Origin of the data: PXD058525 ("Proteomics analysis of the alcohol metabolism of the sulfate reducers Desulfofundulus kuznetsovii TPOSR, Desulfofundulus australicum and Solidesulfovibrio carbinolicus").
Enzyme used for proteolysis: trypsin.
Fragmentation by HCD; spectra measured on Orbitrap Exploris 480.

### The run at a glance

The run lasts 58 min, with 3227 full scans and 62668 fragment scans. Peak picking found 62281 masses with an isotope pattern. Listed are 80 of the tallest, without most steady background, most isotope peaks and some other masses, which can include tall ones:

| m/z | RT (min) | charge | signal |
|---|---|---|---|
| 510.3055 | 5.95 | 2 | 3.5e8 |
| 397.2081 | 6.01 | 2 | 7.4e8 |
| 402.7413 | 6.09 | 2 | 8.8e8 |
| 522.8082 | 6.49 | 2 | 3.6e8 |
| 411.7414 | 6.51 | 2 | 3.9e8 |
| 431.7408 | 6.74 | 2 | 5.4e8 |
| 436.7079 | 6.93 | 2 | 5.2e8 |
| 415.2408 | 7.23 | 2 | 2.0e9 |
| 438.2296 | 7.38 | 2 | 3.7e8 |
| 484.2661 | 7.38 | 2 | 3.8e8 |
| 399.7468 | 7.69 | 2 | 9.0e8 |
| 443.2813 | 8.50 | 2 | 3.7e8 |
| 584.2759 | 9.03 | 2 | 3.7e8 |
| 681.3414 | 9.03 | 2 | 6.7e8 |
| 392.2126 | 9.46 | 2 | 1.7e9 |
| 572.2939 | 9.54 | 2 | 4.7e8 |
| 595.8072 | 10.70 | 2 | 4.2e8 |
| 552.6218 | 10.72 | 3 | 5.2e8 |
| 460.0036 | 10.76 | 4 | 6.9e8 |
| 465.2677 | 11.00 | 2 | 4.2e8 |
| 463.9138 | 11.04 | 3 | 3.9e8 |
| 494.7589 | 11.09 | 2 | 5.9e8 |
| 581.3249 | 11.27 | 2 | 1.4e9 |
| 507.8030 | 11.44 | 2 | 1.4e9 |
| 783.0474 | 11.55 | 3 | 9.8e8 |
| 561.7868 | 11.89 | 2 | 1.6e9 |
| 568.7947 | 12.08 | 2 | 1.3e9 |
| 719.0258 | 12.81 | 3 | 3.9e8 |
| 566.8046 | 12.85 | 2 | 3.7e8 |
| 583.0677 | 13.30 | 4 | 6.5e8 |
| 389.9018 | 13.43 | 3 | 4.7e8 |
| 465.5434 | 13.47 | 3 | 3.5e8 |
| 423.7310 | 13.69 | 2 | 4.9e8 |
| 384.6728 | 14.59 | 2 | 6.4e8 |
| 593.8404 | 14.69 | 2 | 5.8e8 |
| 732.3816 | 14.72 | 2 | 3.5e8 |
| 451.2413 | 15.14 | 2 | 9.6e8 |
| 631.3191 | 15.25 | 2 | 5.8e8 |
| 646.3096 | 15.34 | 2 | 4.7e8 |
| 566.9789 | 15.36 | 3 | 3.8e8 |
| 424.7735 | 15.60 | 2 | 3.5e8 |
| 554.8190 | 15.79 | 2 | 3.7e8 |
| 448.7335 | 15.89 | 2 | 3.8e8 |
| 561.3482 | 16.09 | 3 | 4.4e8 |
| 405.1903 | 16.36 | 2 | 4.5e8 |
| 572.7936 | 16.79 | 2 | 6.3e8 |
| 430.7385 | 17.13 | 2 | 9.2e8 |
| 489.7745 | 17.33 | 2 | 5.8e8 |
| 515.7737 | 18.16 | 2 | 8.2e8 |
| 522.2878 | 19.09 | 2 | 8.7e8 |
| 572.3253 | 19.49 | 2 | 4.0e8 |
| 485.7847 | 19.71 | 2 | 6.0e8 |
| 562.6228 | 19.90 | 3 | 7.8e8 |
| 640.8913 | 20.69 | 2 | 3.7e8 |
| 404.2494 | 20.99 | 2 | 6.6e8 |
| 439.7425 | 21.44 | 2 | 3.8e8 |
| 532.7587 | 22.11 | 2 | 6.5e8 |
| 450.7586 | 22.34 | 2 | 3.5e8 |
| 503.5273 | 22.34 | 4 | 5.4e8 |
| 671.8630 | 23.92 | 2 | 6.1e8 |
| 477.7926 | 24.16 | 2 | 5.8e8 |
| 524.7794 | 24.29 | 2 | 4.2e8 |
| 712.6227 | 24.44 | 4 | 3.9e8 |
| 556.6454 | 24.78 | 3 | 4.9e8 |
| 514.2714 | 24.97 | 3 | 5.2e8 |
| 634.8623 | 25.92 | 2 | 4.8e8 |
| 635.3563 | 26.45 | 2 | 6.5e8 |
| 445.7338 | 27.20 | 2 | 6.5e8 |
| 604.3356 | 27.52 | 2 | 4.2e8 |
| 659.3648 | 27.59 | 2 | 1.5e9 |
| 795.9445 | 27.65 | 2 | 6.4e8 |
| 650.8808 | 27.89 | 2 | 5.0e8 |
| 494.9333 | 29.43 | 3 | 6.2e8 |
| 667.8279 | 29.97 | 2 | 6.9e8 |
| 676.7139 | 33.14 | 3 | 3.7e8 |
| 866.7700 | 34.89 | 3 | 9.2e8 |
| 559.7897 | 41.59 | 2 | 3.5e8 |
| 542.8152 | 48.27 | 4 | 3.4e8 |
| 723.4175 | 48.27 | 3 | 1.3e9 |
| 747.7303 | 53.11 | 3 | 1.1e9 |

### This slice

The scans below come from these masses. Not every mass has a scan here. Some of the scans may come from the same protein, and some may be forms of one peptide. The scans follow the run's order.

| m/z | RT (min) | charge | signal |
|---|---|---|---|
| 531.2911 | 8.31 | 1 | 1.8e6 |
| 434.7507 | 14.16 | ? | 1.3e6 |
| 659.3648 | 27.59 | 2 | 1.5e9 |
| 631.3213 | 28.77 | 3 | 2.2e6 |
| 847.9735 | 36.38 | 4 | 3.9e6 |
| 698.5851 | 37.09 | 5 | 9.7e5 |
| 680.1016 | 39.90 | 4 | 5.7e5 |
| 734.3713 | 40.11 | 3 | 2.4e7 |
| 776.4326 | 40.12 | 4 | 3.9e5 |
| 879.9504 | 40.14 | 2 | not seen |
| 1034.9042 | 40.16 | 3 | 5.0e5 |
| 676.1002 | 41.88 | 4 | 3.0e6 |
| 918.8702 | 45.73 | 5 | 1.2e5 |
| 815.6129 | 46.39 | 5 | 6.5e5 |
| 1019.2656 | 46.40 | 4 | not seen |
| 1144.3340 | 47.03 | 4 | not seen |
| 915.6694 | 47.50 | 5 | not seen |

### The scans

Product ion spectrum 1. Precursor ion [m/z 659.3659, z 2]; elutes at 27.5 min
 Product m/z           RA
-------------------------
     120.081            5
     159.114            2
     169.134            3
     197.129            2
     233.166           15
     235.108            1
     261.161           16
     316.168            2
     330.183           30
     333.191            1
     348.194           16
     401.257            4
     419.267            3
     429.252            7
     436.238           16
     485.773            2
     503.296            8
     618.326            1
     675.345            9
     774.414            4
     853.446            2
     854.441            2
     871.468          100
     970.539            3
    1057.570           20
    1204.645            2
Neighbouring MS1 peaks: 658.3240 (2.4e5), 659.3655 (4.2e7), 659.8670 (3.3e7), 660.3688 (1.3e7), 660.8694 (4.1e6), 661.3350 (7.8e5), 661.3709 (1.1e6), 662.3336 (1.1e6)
Ion assignments: 333.191 y3, 503.296 y5, 618.326 y6, 675.345 y7, 774.414 y8, 871.468 y9, 436.238 y9^2+, 970.539 y10, 485.773 y10^2+, 1057.570 y11, 1204.645 y12, 261.161 b2, 348.194 b3, 854.441 y9-NH3, 330.183 b3-H2O, 429.252 b4-H2O, 233.166 a2, 169.134 int(VP-CO), 197.129 int(VP), 235.108 int(FS), 120.081 immonium F
Proposed peptide: IFSVPVGDAVTGR (prob. 99%)

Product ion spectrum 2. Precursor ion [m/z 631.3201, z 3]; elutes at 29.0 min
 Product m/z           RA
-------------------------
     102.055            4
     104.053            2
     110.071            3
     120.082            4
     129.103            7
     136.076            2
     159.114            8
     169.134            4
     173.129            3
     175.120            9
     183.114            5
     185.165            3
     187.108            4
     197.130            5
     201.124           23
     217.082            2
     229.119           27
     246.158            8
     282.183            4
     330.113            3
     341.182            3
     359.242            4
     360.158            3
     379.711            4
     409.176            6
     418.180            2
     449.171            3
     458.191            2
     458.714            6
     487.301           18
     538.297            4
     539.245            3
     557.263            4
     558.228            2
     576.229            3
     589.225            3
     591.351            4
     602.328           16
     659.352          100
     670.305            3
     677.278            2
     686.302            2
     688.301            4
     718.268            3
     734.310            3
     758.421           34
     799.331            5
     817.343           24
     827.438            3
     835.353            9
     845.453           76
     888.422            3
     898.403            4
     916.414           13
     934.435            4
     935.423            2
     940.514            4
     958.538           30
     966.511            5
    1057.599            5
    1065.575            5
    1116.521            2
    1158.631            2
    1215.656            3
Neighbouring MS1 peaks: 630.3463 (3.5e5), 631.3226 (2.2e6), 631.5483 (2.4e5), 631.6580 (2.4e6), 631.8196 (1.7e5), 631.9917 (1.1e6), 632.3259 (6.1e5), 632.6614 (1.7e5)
Ion assignments: 175.120 y1, 246.158 y2, 359.242 y3, 487.301 y4, 602.328 y5, 659.352 y6, 758.421 y7, 379.711 y7^2+, 845.453 y8, 958.538 y9, 1057.599 y10, 1215.656 y12, 229.119 b2, 360.158 b3, 576.229 b5, 677.278 b6, 734.310 b7, 835.353 b8, 934.435 b9, 827.438 y8-H2O, 940.514 y9-H2O, 888.422 y17-NH3^2+, 558.228 b5-H2O, 817.343 b8-H2O, 916.414 b9-H2O, 1116.521 b11-H2O, 201.124 a2, 159.114 int(SV-CO), 187.108 int(SV), 217.082 int(SE), 449.171 int(MSET), 102.055 immonium E, 104.053 immonium M
Proposed peptide: VEMSETGTVLSVGDQIAR (prob. 90%)

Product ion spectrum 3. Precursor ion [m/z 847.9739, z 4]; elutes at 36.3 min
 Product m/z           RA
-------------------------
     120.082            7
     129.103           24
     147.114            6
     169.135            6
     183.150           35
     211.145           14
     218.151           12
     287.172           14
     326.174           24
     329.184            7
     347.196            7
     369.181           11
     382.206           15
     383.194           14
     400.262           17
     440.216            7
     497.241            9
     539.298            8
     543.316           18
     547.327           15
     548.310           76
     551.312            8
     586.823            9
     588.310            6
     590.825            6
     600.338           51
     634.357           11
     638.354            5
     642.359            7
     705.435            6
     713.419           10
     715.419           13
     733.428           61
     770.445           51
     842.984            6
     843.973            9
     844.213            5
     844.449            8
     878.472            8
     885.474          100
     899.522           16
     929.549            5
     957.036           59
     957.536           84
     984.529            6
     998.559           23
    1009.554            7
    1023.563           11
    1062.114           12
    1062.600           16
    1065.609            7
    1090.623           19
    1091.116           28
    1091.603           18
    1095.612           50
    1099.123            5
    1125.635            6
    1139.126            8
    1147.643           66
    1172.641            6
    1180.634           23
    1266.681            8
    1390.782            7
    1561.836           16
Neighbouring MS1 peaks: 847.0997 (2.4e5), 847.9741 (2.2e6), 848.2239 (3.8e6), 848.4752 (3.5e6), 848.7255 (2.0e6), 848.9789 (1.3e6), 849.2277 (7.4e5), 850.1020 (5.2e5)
Ion assignments: 147.114 y1, 218.151 y2, 347.196 y3, 543.316 y5, 600.338 y6, 713.419 y7, 770.445 y8, 885.474 y9, 998.559 y10, 1095.612 y11, 548.310 y11^2+, 1266.681 y13, 287.172 b3, 400.262 b4, 547.327 b5, 634.357 b6, 733.428 b7, 929.549 b9, 551.312 b11^2+, 1172.641 b12, 586.823 b12^2+, 842.984 b17^2+, 899.522 b18^2+, 957.036 b19^2+, 638.354 b19^3+, 1062.114 b21^2+, 1090.623 b22^2+, 1147.643 b23^2+, 129.103 y1-H2O, 329.184 y3-H2O, 539.298 y11-H2O^2+, 843.973 y17-H2O^2+, 844.449 y17-NH3^2+, 715.419 b7-H2O, 1139.126 b23-NH3^2+, 705.435 a7, 183.150 int(PL-CO), 211.145 int(PL), 326.174 int(IDP), 369.181 int(PVGD), 383.194 int(DPLG), 440.216 int(NPID), 120.082 immonium F, 957.536 b19^2+ 13C, 1091.116 b22^2+ 13C
Proposed peptide: TGKIFSVPVGDAVTGRVIDPLGNPIDGLGPVEAK (prob. 99%)

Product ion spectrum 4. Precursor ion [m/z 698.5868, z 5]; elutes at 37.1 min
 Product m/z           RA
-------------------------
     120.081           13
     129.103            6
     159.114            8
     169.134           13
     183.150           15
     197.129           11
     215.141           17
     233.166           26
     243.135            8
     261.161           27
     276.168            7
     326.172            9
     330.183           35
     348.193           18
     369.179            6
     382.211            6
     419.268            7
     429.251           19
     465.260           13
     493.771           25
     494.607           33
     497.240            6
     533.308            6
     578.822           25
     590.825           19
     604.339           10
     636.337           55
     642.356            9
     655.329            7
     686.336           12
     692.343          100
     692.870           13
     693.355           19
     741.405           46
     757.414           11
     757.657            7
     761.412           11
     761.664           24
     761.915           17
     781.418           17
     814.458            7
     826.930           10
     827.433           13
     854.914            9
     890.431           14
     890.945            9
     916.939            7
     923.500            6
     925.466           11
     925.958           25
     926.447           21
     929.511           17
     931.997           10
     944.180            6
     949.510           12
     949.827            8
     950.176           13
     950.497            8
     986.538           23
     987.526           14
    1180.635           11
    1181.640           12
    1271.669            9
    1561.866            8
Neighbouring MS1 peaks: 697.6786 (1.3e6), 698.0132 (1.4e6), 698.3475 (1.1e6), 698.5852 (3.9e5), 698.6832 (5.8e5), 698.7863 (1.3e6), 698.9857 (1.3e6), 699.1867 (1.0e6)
Ion assignments: 276.168 y2, 533.308 y4, 604.339 y5, 929.511 y8, 465.260 y8^2+, 986.538 y9, 493.771 y9^2+, 578.822 y11^2+, 1271.669 y12, 636.337 y12^2+, 741.405 y14^2+, 494.607 y14^3+, 949.510 y28^3+, 261.161 b2, 348.193 b3, 923.500 y18-NH3^2+, 330.183 b3-H2O, 429.251 b4-H2O, 233.166 a2, 169.134 int(VP-CO), 197.129 int(VP), 326.172 int(IDP), 369.179 int(PVGD), 382.211 int(PLGN), 120.081 immonium F
Proposed peptide: IFSVPVGDAVTGRVIDPLGNPIDGLGPVEAKETR (prob. 90%)

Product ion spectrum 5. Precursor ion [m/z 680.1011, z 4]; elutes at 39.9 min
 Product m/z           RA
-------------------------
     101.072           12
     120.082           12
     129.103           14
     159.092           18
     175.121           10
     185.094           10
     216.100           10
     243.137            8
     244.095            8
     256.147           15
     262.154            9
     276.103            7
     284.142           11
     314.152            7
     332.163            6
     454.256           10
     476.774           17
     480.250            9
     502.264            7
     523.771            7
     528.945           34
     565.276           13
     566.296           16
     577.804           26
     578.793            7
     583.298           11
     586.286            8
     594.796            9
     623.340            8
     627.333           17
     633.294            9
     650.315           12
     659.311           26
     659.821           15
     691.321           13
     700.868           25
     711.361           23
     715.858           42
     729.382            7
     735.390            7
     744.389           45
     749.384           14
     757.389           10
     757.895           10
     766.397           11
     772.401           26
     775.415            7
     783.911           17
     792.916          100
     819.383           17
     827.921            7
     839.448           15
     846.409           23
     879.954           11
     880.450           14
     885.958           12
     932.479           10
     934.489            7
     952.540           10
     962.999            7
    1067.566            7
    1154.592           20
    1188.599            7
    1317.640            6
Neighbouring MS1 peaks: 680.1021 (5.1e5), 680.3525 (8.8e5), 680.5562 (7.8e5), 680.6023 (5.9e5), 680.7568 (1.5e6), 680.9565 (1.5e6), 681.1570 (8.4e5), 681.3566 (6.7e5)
Ion assignments: 175.121 y1, 262.154 y2, 691.321 y5, 819.383 y6, 932.479 y7, 1188.599 y9, 594.796 y9^2+, 1317.640 y10, 659.311 y10^2+, 715.858 y11^2+, 772.401 y12^2+, 879.954 y14^2+, 276.103 b2, 846.409 b7, 480.250 b8^2+, 523.771 b9^2+, 700.868 b12^2+, 586.286 y9-NH3^2+, 650.315 y10-H2O^2+, 827.921 y13-NH3^2+, 578.793 b10-H2O^2+, 101.072 immonium Q, 880.450 y14^2+ 13C
Proposed peptide: M(+15.99)QIKAEEISQIIEQQIQHYESR (prob. 99%)

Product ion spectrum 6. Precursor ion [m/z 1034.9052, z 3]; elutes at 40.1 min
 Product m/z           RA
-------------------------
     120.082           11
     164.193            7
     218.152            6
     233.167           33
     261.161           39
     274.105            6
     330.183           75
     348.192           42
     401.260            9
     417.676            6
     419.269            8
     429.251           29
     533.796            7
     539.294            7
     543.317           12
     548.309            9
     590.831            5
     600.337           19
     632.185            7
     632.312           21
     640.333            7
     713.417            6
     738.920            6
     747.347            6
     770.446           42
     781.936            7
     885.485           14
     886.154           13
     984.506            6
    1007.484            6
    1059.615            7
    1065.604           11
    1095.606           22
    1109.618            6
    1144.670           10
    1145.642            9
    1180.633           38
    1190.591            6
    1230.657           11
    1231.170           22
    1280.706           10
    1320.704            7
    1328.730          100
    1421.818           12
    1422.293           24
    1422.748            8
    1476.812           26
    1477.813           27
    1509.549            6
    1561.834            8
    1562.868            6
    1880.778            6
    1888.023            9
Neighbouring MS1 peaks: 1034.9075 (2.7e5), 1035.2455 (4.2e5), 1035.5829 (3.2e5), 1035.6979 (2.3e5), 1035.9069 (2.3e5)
Relative to scan 3, the neutral mass is about 286.17 Da lighter. The peaks in common include that scan's y2, y5, y6, y7, y8, y9, y11 and y11^2+. Moved by the same mass: that scan's b5 to 261.161 (b2 here), b6 to 348.192 (b3 here).
Ion assignments: 218.152 y2, 543.317 y5, 600.337 y6, 713.417 y7, 770.446 y8, 885.485 y9, 1095.606 y11, 548.309 y11^2+, 1476.812 y15, 738.920 y15^2+, 1230.657 y25^2+, 1328.730 y27^2+, 261.161 b2, 348.192 b3, 1109.618 b22^2+, 1280.706 b26^2+, 539.294 y11-H2O^2+, 330.183 b3-H2O, 429.251 b4-H2O, 1320.704 b27-NH3^2+, 233.167 a2, 120.082 immonium F, 1477.813 y15 13C
Proposed peptide: IFSVPVGDAVTGRVIDPLGNPIDGLGPVEAK (prob. 90%)

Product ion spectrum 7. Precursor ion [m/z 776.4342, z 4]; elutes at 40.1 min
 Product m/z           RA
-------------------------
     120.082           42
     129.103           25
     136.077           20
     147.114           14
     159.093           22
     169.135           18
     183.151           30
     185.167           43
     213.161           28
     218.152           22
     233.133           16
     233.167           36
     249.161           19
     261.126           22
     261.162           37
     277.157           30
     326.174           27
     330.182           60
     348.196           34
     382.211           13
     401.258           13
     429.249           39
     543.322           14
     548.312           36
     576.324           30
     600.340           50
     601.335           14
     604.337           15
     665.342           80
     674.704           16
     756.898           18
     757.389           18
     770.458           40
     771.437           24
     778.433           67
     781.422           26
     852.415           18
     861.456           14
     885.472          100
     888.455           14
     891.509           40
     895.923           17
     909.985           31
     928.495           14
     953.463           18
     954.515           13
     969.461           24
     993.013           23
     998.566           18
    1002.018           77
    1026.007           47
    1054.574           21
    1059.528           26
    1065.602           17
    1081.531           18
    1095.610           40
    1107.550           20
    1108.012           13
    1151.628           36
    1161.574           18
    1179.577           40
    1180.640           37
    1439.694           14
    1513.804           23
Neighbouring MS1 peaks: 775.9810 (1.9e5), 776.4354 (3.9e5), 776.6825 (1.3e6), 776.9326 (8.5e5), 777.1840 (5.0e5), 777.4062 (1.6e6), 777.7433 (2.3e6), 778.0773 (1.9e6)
The same neutral mass as scan 6, at another charge and at about the same time. Shared peaks include scan 6's b3, y2, y5, y6, y8, y9, y11 and y11^2+.
Ion assignments: 147.114 y1, 218.152 y2, 543.322 y5, 600.340 y6, 770.458 y8, 885.472 y9, 998.566 y10, 1095.610 y11, 548.312 y11^2+, 261.162 b2, 348.196 b3, 129.103 y1-H2O, 330.182 b3-H2O, 429.249 b4-H2O, 233.167 a2, 326.174 int(IDP), 382.211 int(PLGN), 120.082 immonium F
Proposed peptide: IFSVPVGDAVTGRVIDPLGNPIDGLGPVEAK (prob. 90%)

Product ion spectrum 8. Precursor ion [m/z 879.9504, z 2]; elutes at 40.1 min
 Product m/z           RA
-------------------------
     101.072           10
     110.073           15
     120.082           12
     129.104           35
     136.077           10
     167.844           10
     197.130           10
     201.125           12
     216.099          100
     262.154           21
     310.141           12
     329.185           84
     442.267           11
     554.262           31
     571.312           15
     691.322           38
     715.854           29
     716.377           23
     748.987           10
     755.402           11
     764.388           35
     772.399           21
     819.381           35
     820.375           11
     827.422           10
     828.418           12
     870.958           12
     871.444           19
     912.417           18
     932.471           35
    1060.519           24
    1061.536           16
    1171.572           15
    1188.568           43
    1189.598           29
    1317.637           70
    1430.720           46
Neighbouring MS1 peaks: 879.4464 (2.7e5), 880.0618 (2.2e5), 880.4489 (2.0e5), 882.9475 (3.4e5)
Relative to scan 5, this peptide measures about 958.49 Da lighter. The peaks in common include that scan's y2, y5, y6, y7, y10, y11^2+ and y12^2+.
Ion assignments: 262.154 y2, 554.262 y4, 691.322 y5, 819.381 y6, 932.471 y7, 1060.519 y8, 1188.568 y9, 1317.637 y10, 1430.720 y11, 715.854 y11^2+, 772.399 y12^2+, 216.099 b2, 329.185 b3, 442.267 b4, 571.312 b5, 827.422 b7, 1171.572 y9-NH3, 870.958 precursor-H2O^2+, 871.444 precursor-NH3^2+, 101.072 immonium Q, 110.073 immonium H, 136.077 immonium Y
Proposed peptide: SQIIEQQIQHYESR (prob. 99%)

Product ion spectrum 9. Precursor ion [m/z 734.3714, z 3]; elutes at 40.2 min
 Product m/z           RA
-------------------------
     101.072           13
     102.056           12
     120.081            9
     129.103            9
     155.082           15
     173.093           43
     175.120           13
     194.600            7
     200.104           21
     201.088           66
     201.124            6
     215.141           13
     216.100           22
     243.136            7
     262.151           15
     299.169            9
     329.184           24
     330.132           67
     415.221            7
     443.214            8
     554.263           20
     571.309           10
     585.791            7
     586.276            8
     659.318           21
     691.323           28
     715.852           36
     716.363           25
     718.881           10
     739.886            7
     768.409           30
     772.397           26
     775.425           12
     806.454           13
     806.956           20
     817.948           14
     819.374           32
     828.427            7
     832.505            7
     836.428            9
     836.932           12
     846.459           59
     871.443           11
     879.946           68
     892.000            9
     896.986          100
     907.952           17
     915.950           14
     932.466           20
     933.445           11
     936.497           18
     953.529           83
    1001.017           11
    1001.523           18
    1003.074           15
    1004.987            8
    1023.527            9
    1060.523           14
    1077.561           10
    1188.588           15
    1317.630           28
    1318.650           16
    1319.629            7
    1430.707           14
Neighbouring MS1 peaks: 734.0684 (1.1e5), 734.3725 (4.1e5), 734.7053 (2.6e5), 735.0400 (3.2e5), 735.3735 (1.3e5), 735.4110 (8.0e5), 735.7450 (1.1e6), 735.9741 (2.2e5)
Relative to scan 8, the neutral mass is about 442.21 Da heavier. Recurring here: that scan's y6, y7, y8, y9, y10, y11, y11^2+ and y12^2+.
Ion assignments: 175.120 y1, 262.151 y2, 554.263 y4, 691.323 y5, 819.374 y6, 932.466 y7, 1060.523 y8, 1188.588 y9, 1317.630 y10, 659.318 y10^2+, 1430.707 y11, 715.852 y11^2+, 772.397 y12^2+, 836.428 y13^2+, 879.946 y14^2+, 936.497 y15^2+, 1001.017 y16^2+, 201.088 b2, 330.132 b3, 443.214 b4, 585.791 y9-H2O^2+, 586.276 y9-NH3^2+, 871.443 y14-NH3^2+, 1004.987 b17-H2O^2+, 173.093 a2, 415.221 a4, 201.124 int(IS), 215.141 int(EI-CO), 216.100 int(SQ), 243.136 int(EI), 329.184 int(ISQ), 101.072 immonium Q, 102.056 immonium E, 836.932 y13^2+ 13C, 1001.523 y16^2+ 13C
Proposed peptide: AEEISQIIEQQIQHYESR (prob. 99%)

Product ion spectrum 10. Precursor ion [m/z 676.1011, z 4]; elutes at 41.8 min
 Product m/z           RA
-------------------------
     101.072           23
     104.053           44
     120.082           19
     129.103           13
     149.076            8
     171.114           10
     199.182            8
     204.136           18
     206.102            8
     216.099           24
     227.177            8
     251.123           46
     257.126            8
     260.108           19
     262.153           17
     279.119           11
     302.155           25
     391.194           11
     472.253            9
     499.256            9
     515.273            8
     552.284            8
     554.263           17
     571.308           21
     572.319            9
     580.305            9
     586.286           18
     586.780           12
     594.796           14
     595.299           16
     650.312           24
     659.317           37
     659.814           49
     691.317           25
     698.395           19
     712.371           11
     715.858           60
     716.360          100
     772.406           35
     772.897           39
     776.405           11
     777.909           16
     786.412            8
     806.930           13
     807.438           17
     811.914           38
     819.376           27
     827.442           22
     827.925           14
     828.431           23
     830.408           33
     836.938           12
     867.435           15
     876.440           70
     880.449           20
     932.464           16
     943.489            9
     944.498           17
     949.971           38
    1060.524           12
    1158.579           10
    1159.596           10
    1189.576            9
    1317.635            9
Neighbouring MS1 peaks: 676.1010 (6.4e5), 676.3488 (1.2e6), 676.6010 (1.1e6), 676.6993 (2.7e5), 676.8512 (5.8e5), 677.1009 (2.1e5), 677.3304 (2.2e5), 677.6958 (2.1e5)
Compared with scan 5, the neutral mass is about 16.00 Da lighter. Shared peaks include that scan's y5, y6, y7, y9^2+, y10, y10^2+, y11^2+ and y12^2+. Moved by the same mass, divided by the ion's charge: that scan's b2 to 260.108, b7 to 830.408, b8^2+ to 472.253.
Ion assignments: 262.153 y2, 391.194 y3, 554.263 y4, 691.317 y5, 819.376 y6, 932.464 y7, 1060.524 y8, 594.796 y9^2+, 1317.635 y10, 659.317 y10^2+, 715.858 y11^2+, 772.406 y12^2+, 515.273 y12^3+, 260.108 b2, 572.319 b5, 830.408 b7, 943.489 b8, 472.253 b8^2+, 1158.579 b10, 586.286 y9-NH3^2+, 650.312 y10-H2O^2+, 827.442 y13-H2O^2+, 827.925 y13-NH3^2+, 876.440 b15-H2O^2+, 199.182 int(II-CO), 216.099 int(SQ), 227.177 int(II), 257.126 int(QQ), 499.256 int(IEQQ), 101.072 immonium Q, 104.053 immonium M, 595.299 y9^2+ 13C, 659.814 y10^2+ 13C, 716.360 y11^2+ 13C, 828.431 y13-NH3^2+ 13C
Proposed peptide: MQIKAEEISQIIEQQIQHYESR (prob. 99%)

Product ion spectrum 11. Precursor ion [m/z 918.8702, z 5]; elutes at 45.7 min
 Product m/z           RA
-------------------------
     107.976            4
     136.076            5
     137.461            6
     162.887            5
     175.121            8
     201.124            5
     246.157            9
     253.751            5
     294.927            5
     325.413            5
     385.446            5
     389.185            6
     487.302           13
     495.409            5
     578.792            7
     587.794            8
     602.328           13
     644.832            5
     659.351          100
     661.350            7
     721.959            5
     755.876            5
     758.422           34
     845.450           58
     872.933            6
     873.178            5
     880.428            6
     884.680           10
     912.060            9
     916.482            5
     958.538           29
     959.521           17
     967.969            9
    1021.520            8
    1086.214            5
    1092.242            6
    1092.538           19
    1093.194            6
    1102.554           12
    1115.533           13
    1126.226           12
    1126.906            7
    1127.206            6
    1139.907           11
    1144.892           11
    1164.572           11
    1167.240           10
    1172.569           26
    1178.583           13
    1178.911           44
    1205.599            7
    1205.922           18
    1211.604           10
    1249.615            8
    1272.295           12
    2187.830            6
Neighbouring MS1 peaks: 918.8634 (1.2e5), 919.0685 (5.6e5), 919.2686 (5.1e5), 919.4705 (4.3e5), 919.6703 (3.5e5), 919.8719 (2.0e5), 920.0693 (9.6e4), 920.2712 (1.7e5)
Against scan 2, this peptide measures about 2698.38 Da heavier. The peaks in common include that scan's y1, y2, y4, y5, y6, y7, y8 and y9.
Ion assignments: 175.121 y1, 246.157 y2, 487.302 y4, 602.328 y5, 659.351 y6, 758.422 y7, 845.450 y8, 958.538 y9, 389.185 b3, 587.794 b10^2+, 1144.892 b29^3+, 1178.583 b30^3+, 1211.604 b31^3+, 1205.599 y22-NH3^2+, 578.792 b10-H2O^2+, 201.124 int(IS), 136.076 immonium Y, 1178.911 b30^3+ 13C
Proposed peptide: M(+15.99)QIKAEEISQIIEQQIQHYESRVEMSETGTVLSVGDQIAR (prob. 85%)

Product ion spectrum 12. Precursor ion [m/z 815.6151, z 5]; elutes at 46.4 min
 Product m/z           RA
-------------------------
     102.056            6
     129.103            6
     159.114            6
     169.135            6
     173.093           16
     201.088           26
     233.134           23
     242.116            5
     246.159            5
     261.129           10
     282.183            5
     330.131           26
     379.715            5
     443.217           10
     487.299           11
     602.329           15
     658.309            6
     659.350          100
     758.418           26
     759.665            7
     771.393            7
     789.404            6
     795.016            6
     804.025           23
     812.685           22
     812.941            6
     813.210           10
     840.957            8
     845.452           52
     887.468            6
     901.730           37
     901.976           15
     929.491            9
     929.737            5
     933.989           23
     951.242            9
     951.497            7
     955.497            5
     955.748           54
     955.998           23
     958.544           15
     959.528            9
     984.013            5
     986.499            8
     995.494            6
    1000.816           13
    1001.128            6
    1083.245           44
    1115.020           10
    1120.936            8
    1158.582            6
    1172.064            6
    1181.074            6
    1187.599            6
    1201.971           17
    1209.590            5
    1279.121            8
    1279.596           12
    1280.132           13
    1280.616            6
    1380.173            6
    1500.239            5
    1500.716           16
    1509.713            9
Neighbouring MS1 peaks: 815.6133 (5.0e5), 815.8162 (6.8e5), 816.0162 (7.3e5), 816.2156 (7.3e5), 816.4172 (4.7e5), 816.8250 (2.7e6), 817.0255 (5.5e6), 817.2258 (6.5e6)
Compared with scan 9, the neutral mass is about 1872.95 Da heavier. The peaks in common include that scan's b2, b3 and b4.
Ion assignments: 246.159 y2, 487.299 y4, 602.329 y5, 659.350 y6, 758.418 y7, 379.715 y7^2+, 845.452 y8, 958.544 y9, 201.088 b2, 330.131 b3, 443.217 b4, 658.309 b6, 771.393 b7, 1500.716 b26-NH3^2+, 173.093 a2, 102.056 immonium E
Proposed peptide: AEEISQIIEQQIQHYESRVEMSETGTVLSVGDQIAR (prob. 90%)

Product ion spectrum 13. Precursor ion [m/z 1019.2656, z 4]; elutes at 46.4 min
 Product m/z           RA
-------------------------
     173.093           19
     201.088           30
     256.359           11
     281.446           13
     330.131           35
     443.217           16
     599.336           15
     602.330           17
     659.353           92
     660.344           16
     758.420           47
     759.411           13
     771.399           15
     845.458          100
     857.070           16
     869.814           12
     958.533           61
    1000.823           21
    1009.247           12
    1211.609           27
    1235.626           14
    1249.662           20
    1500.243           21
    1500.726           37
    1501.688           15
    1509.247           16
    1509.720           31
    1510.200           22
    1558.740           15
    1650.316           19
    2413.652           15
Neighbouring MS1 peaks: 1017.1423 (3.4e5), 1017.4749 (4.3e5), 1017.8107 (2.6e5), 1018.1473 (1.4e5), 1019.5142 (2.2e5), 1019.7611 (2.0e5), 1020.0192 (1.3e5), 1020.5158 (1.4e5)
The same neutral mass as scan 12, at another charge and at about the same time. Recurring here: scan 12's b3, b4, b7, y5, y6, y7, y8 and y9.
Ion assignments: 602.330 y5, 659.353 y6, 758.420 y7, 845.458 y8, 958.533 y9, 201.088 b2, 330.131 b3, 443.217 b4, 771.399 b7, 1558.740 b27^2+, 599.336 y12-H2O^2+, 1650.316 b29-NH3^2+, 173.093 a2
Proposed peptide: AEEISQIIEQQIQHYESRVEMSETGTVLSVGDQIAR (prob. 90%)

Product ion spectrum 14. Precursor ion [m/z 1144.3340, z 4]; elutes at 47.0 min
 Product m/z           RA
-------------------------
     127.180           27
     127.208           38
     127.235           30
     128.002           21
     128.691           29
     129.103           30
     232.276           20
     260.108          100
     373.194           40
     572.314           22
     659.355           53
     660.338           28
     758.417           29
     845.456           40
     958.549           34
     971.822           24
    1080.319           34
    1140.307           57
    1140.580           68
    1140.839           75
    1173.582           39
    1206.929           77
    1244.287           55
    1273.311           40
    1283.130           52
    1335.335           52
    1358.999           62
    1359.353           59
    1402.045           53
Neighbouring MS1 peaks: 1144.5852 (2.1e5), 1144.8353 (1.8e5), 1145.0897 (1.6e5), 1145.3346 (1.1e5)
Relative to scan 11, the neutral mass is about 16.01 Da lighter. Shared peaks include that scan's y6, y7, y8 and y9.
Ion assignments: 659.355 y6, 758.417 y7, 845.456 y8, 958.549 y9, 260.108 b2, 373.194 b3, 1140.580 b10-H2O
Proposed peptide: MQIKAEEISQIIEQQIQHYESRVEMSETGTVLSVGDQIAR (prob. 60%)

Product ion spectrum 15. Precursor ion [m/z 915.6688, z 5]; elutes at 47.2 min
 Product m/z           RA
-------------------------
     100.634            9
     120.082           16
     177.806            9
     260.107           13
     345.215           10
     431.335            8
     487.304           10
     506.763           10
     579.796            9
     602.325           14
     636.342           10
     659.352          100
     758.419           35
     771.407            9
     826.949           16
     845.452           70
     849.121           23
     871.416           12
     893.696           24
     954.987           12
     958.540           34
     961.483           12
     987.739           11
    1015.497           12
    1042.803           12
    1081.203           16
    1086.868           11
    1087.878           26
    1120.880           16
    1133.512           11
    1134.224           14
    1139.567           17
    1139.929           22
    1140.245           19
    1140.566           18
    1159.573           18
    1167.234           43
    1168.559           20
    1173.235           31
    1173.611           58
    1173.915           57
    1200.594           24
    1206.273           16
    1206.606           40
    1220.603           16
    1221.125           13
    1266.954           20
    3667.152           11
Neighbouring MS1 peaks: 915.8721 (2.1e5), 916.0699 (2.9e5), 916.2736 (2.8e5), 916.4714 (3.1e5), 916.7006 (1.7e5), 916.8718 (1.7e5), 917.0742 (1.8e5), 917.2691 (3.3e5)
Against scan 11, this peptide measures about 16.01 Da lighter. Shared peaks include that scan's y4, y5, y6, y7, y8 and y9. Moved by the same mass, divided by the ion's charge: that scan's b10^2+ to 579.796, b29^3+ to 1139.567, b30^3+ to 1173.235, b31^3+ to 1206.273.
Ion assignments: 487.304 y4, 602.325 y5, 659.352 y6, 758.419 y7, 845.452 y8, 958.540 y9, 260.107 b2, 579.796 b10^2+, 636.342 b11^2+, 1220.603 b20^2+, 1086.868 b27^3+, 1139.567 b29^3+, 1173.235 b30^3+, 1206.273 b31^3+, 506.763 b9-H2O^2+, 1140.566 b10-H2O, 1206.606 b31^3+ 13C
Proposed peptide: MQIKAEEISQIIEQQIQHYESRVEMSETGTVLSVGDQIAR (prob. 90%)

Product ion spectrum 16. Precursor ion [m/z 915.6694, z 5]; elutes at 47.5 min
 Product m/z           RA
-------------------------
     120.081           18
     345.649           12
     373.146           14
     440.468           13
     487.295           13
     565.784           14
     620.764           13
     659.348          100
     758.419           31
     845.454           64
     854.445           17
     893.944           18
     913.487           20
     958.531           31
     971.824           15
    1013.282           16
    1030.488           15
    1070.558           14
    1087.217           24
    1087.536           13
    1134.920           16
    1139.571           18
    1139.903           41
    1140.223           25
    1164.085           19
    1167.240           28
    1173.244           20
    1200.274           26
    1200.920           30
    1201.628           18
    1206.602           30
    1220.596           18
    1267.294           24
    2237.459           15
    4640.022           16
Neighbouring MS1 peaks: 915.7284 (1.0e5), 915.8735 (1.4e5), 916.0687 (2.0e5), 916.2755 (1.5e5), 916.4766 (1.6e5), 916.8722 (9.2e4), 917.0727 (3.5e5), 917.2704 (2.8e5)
Same precursor as scan 15 and at about the same time. The peaks in common include that scan's b20^2+, b29^3+, b30^3+, y4, y6, y7, y8 and y9.
Ion assignments: 487.295 y4, 659.348 y6, 758.419 y7, 845.454 y8, 958.531 y9, 1220.596 b20^2+, 1139.571 b29^3+, 1173.244 b30^3+, 1139.903 b29^3+ 13C
Proposed peptide: MQIKAEEISQIIEQQIQHYESRVEMSETGTVLSVGDQIAR (prob. 60%)

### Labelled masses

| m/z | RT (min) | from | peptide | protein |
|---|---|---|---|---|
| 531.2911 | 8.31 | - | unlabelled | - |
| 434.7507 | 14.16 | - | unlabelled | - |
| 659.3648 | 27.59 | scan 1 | IFSVPVGDAVTGR | atpA |
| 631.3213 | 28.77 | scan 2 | VEMSETGTVLSVGDQIAR | atpA |
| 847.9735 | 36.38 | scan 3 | TGKIFSVPVGDAVTGRVIDPLGNPIDGLGPVEAK | atpA |
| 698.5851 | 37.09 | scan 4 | IFSVPVGDAVTGRVIDPLGNPIDGLGPVEAKETR | atpA |
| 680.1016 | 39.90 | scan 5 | M(+15.99)QIKAEEISQIIEQQIQHYESR | atpA |
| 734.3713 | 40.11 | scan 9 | AEEISQIIEQQIQHYESR | atpA |
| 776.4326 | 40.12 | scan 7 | IFSVPVGDAVTGRVIDPLGNPIDGLGPVEAK | atpA |
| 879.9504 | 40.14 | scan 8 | SQIIEQQIQHYESR | atpA |
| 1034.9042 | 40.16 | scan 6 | IFSVPVGDAVTGRVIDPLGNPIDGLGPVEAK | atpA |
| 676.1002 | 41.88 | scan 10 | MQIKAEEISQIIEQQIQHYESR | atpA |
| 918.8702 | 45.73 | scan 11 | M(+15.99)QIKAEEISQIIEQQIQHYESRVEMSETGTVLSVGDQIAR | atpA |
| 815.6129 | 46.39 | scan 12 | AEEISQIIEQQIQHYESRVEMSETGTVLSVGDQIAR | atpA |
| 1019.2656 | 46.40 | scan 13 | AEEISQIIEQQIQHYESRVEMSETGTVLSVGDQIAR | atpA |
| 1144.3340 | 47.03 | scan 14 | MQIKAEEISQIIEQQIQHYESRVEMSETGTVLSVGDQIAR (uncertain) | atpA, if the peptide is right |
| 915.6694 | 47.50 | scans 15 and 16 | MQIKAEEISQIIEQQIQHYESRVEMSETGTVLSVGDQIAR | atpA |

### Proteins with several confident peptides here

- Scans 1, 2, 3, 4, 5, 6, 7, 8, 9, 10, 11, 12, 13 and 15: 10 peptides of ATP synthase subunit alpha (atpA, A0A4P6HP40, Solidesulfovibrio carbinolicus). These scans cover residues 1-40 and 91-127 of its 502 residues. Scans 14 and 16 may belong here too.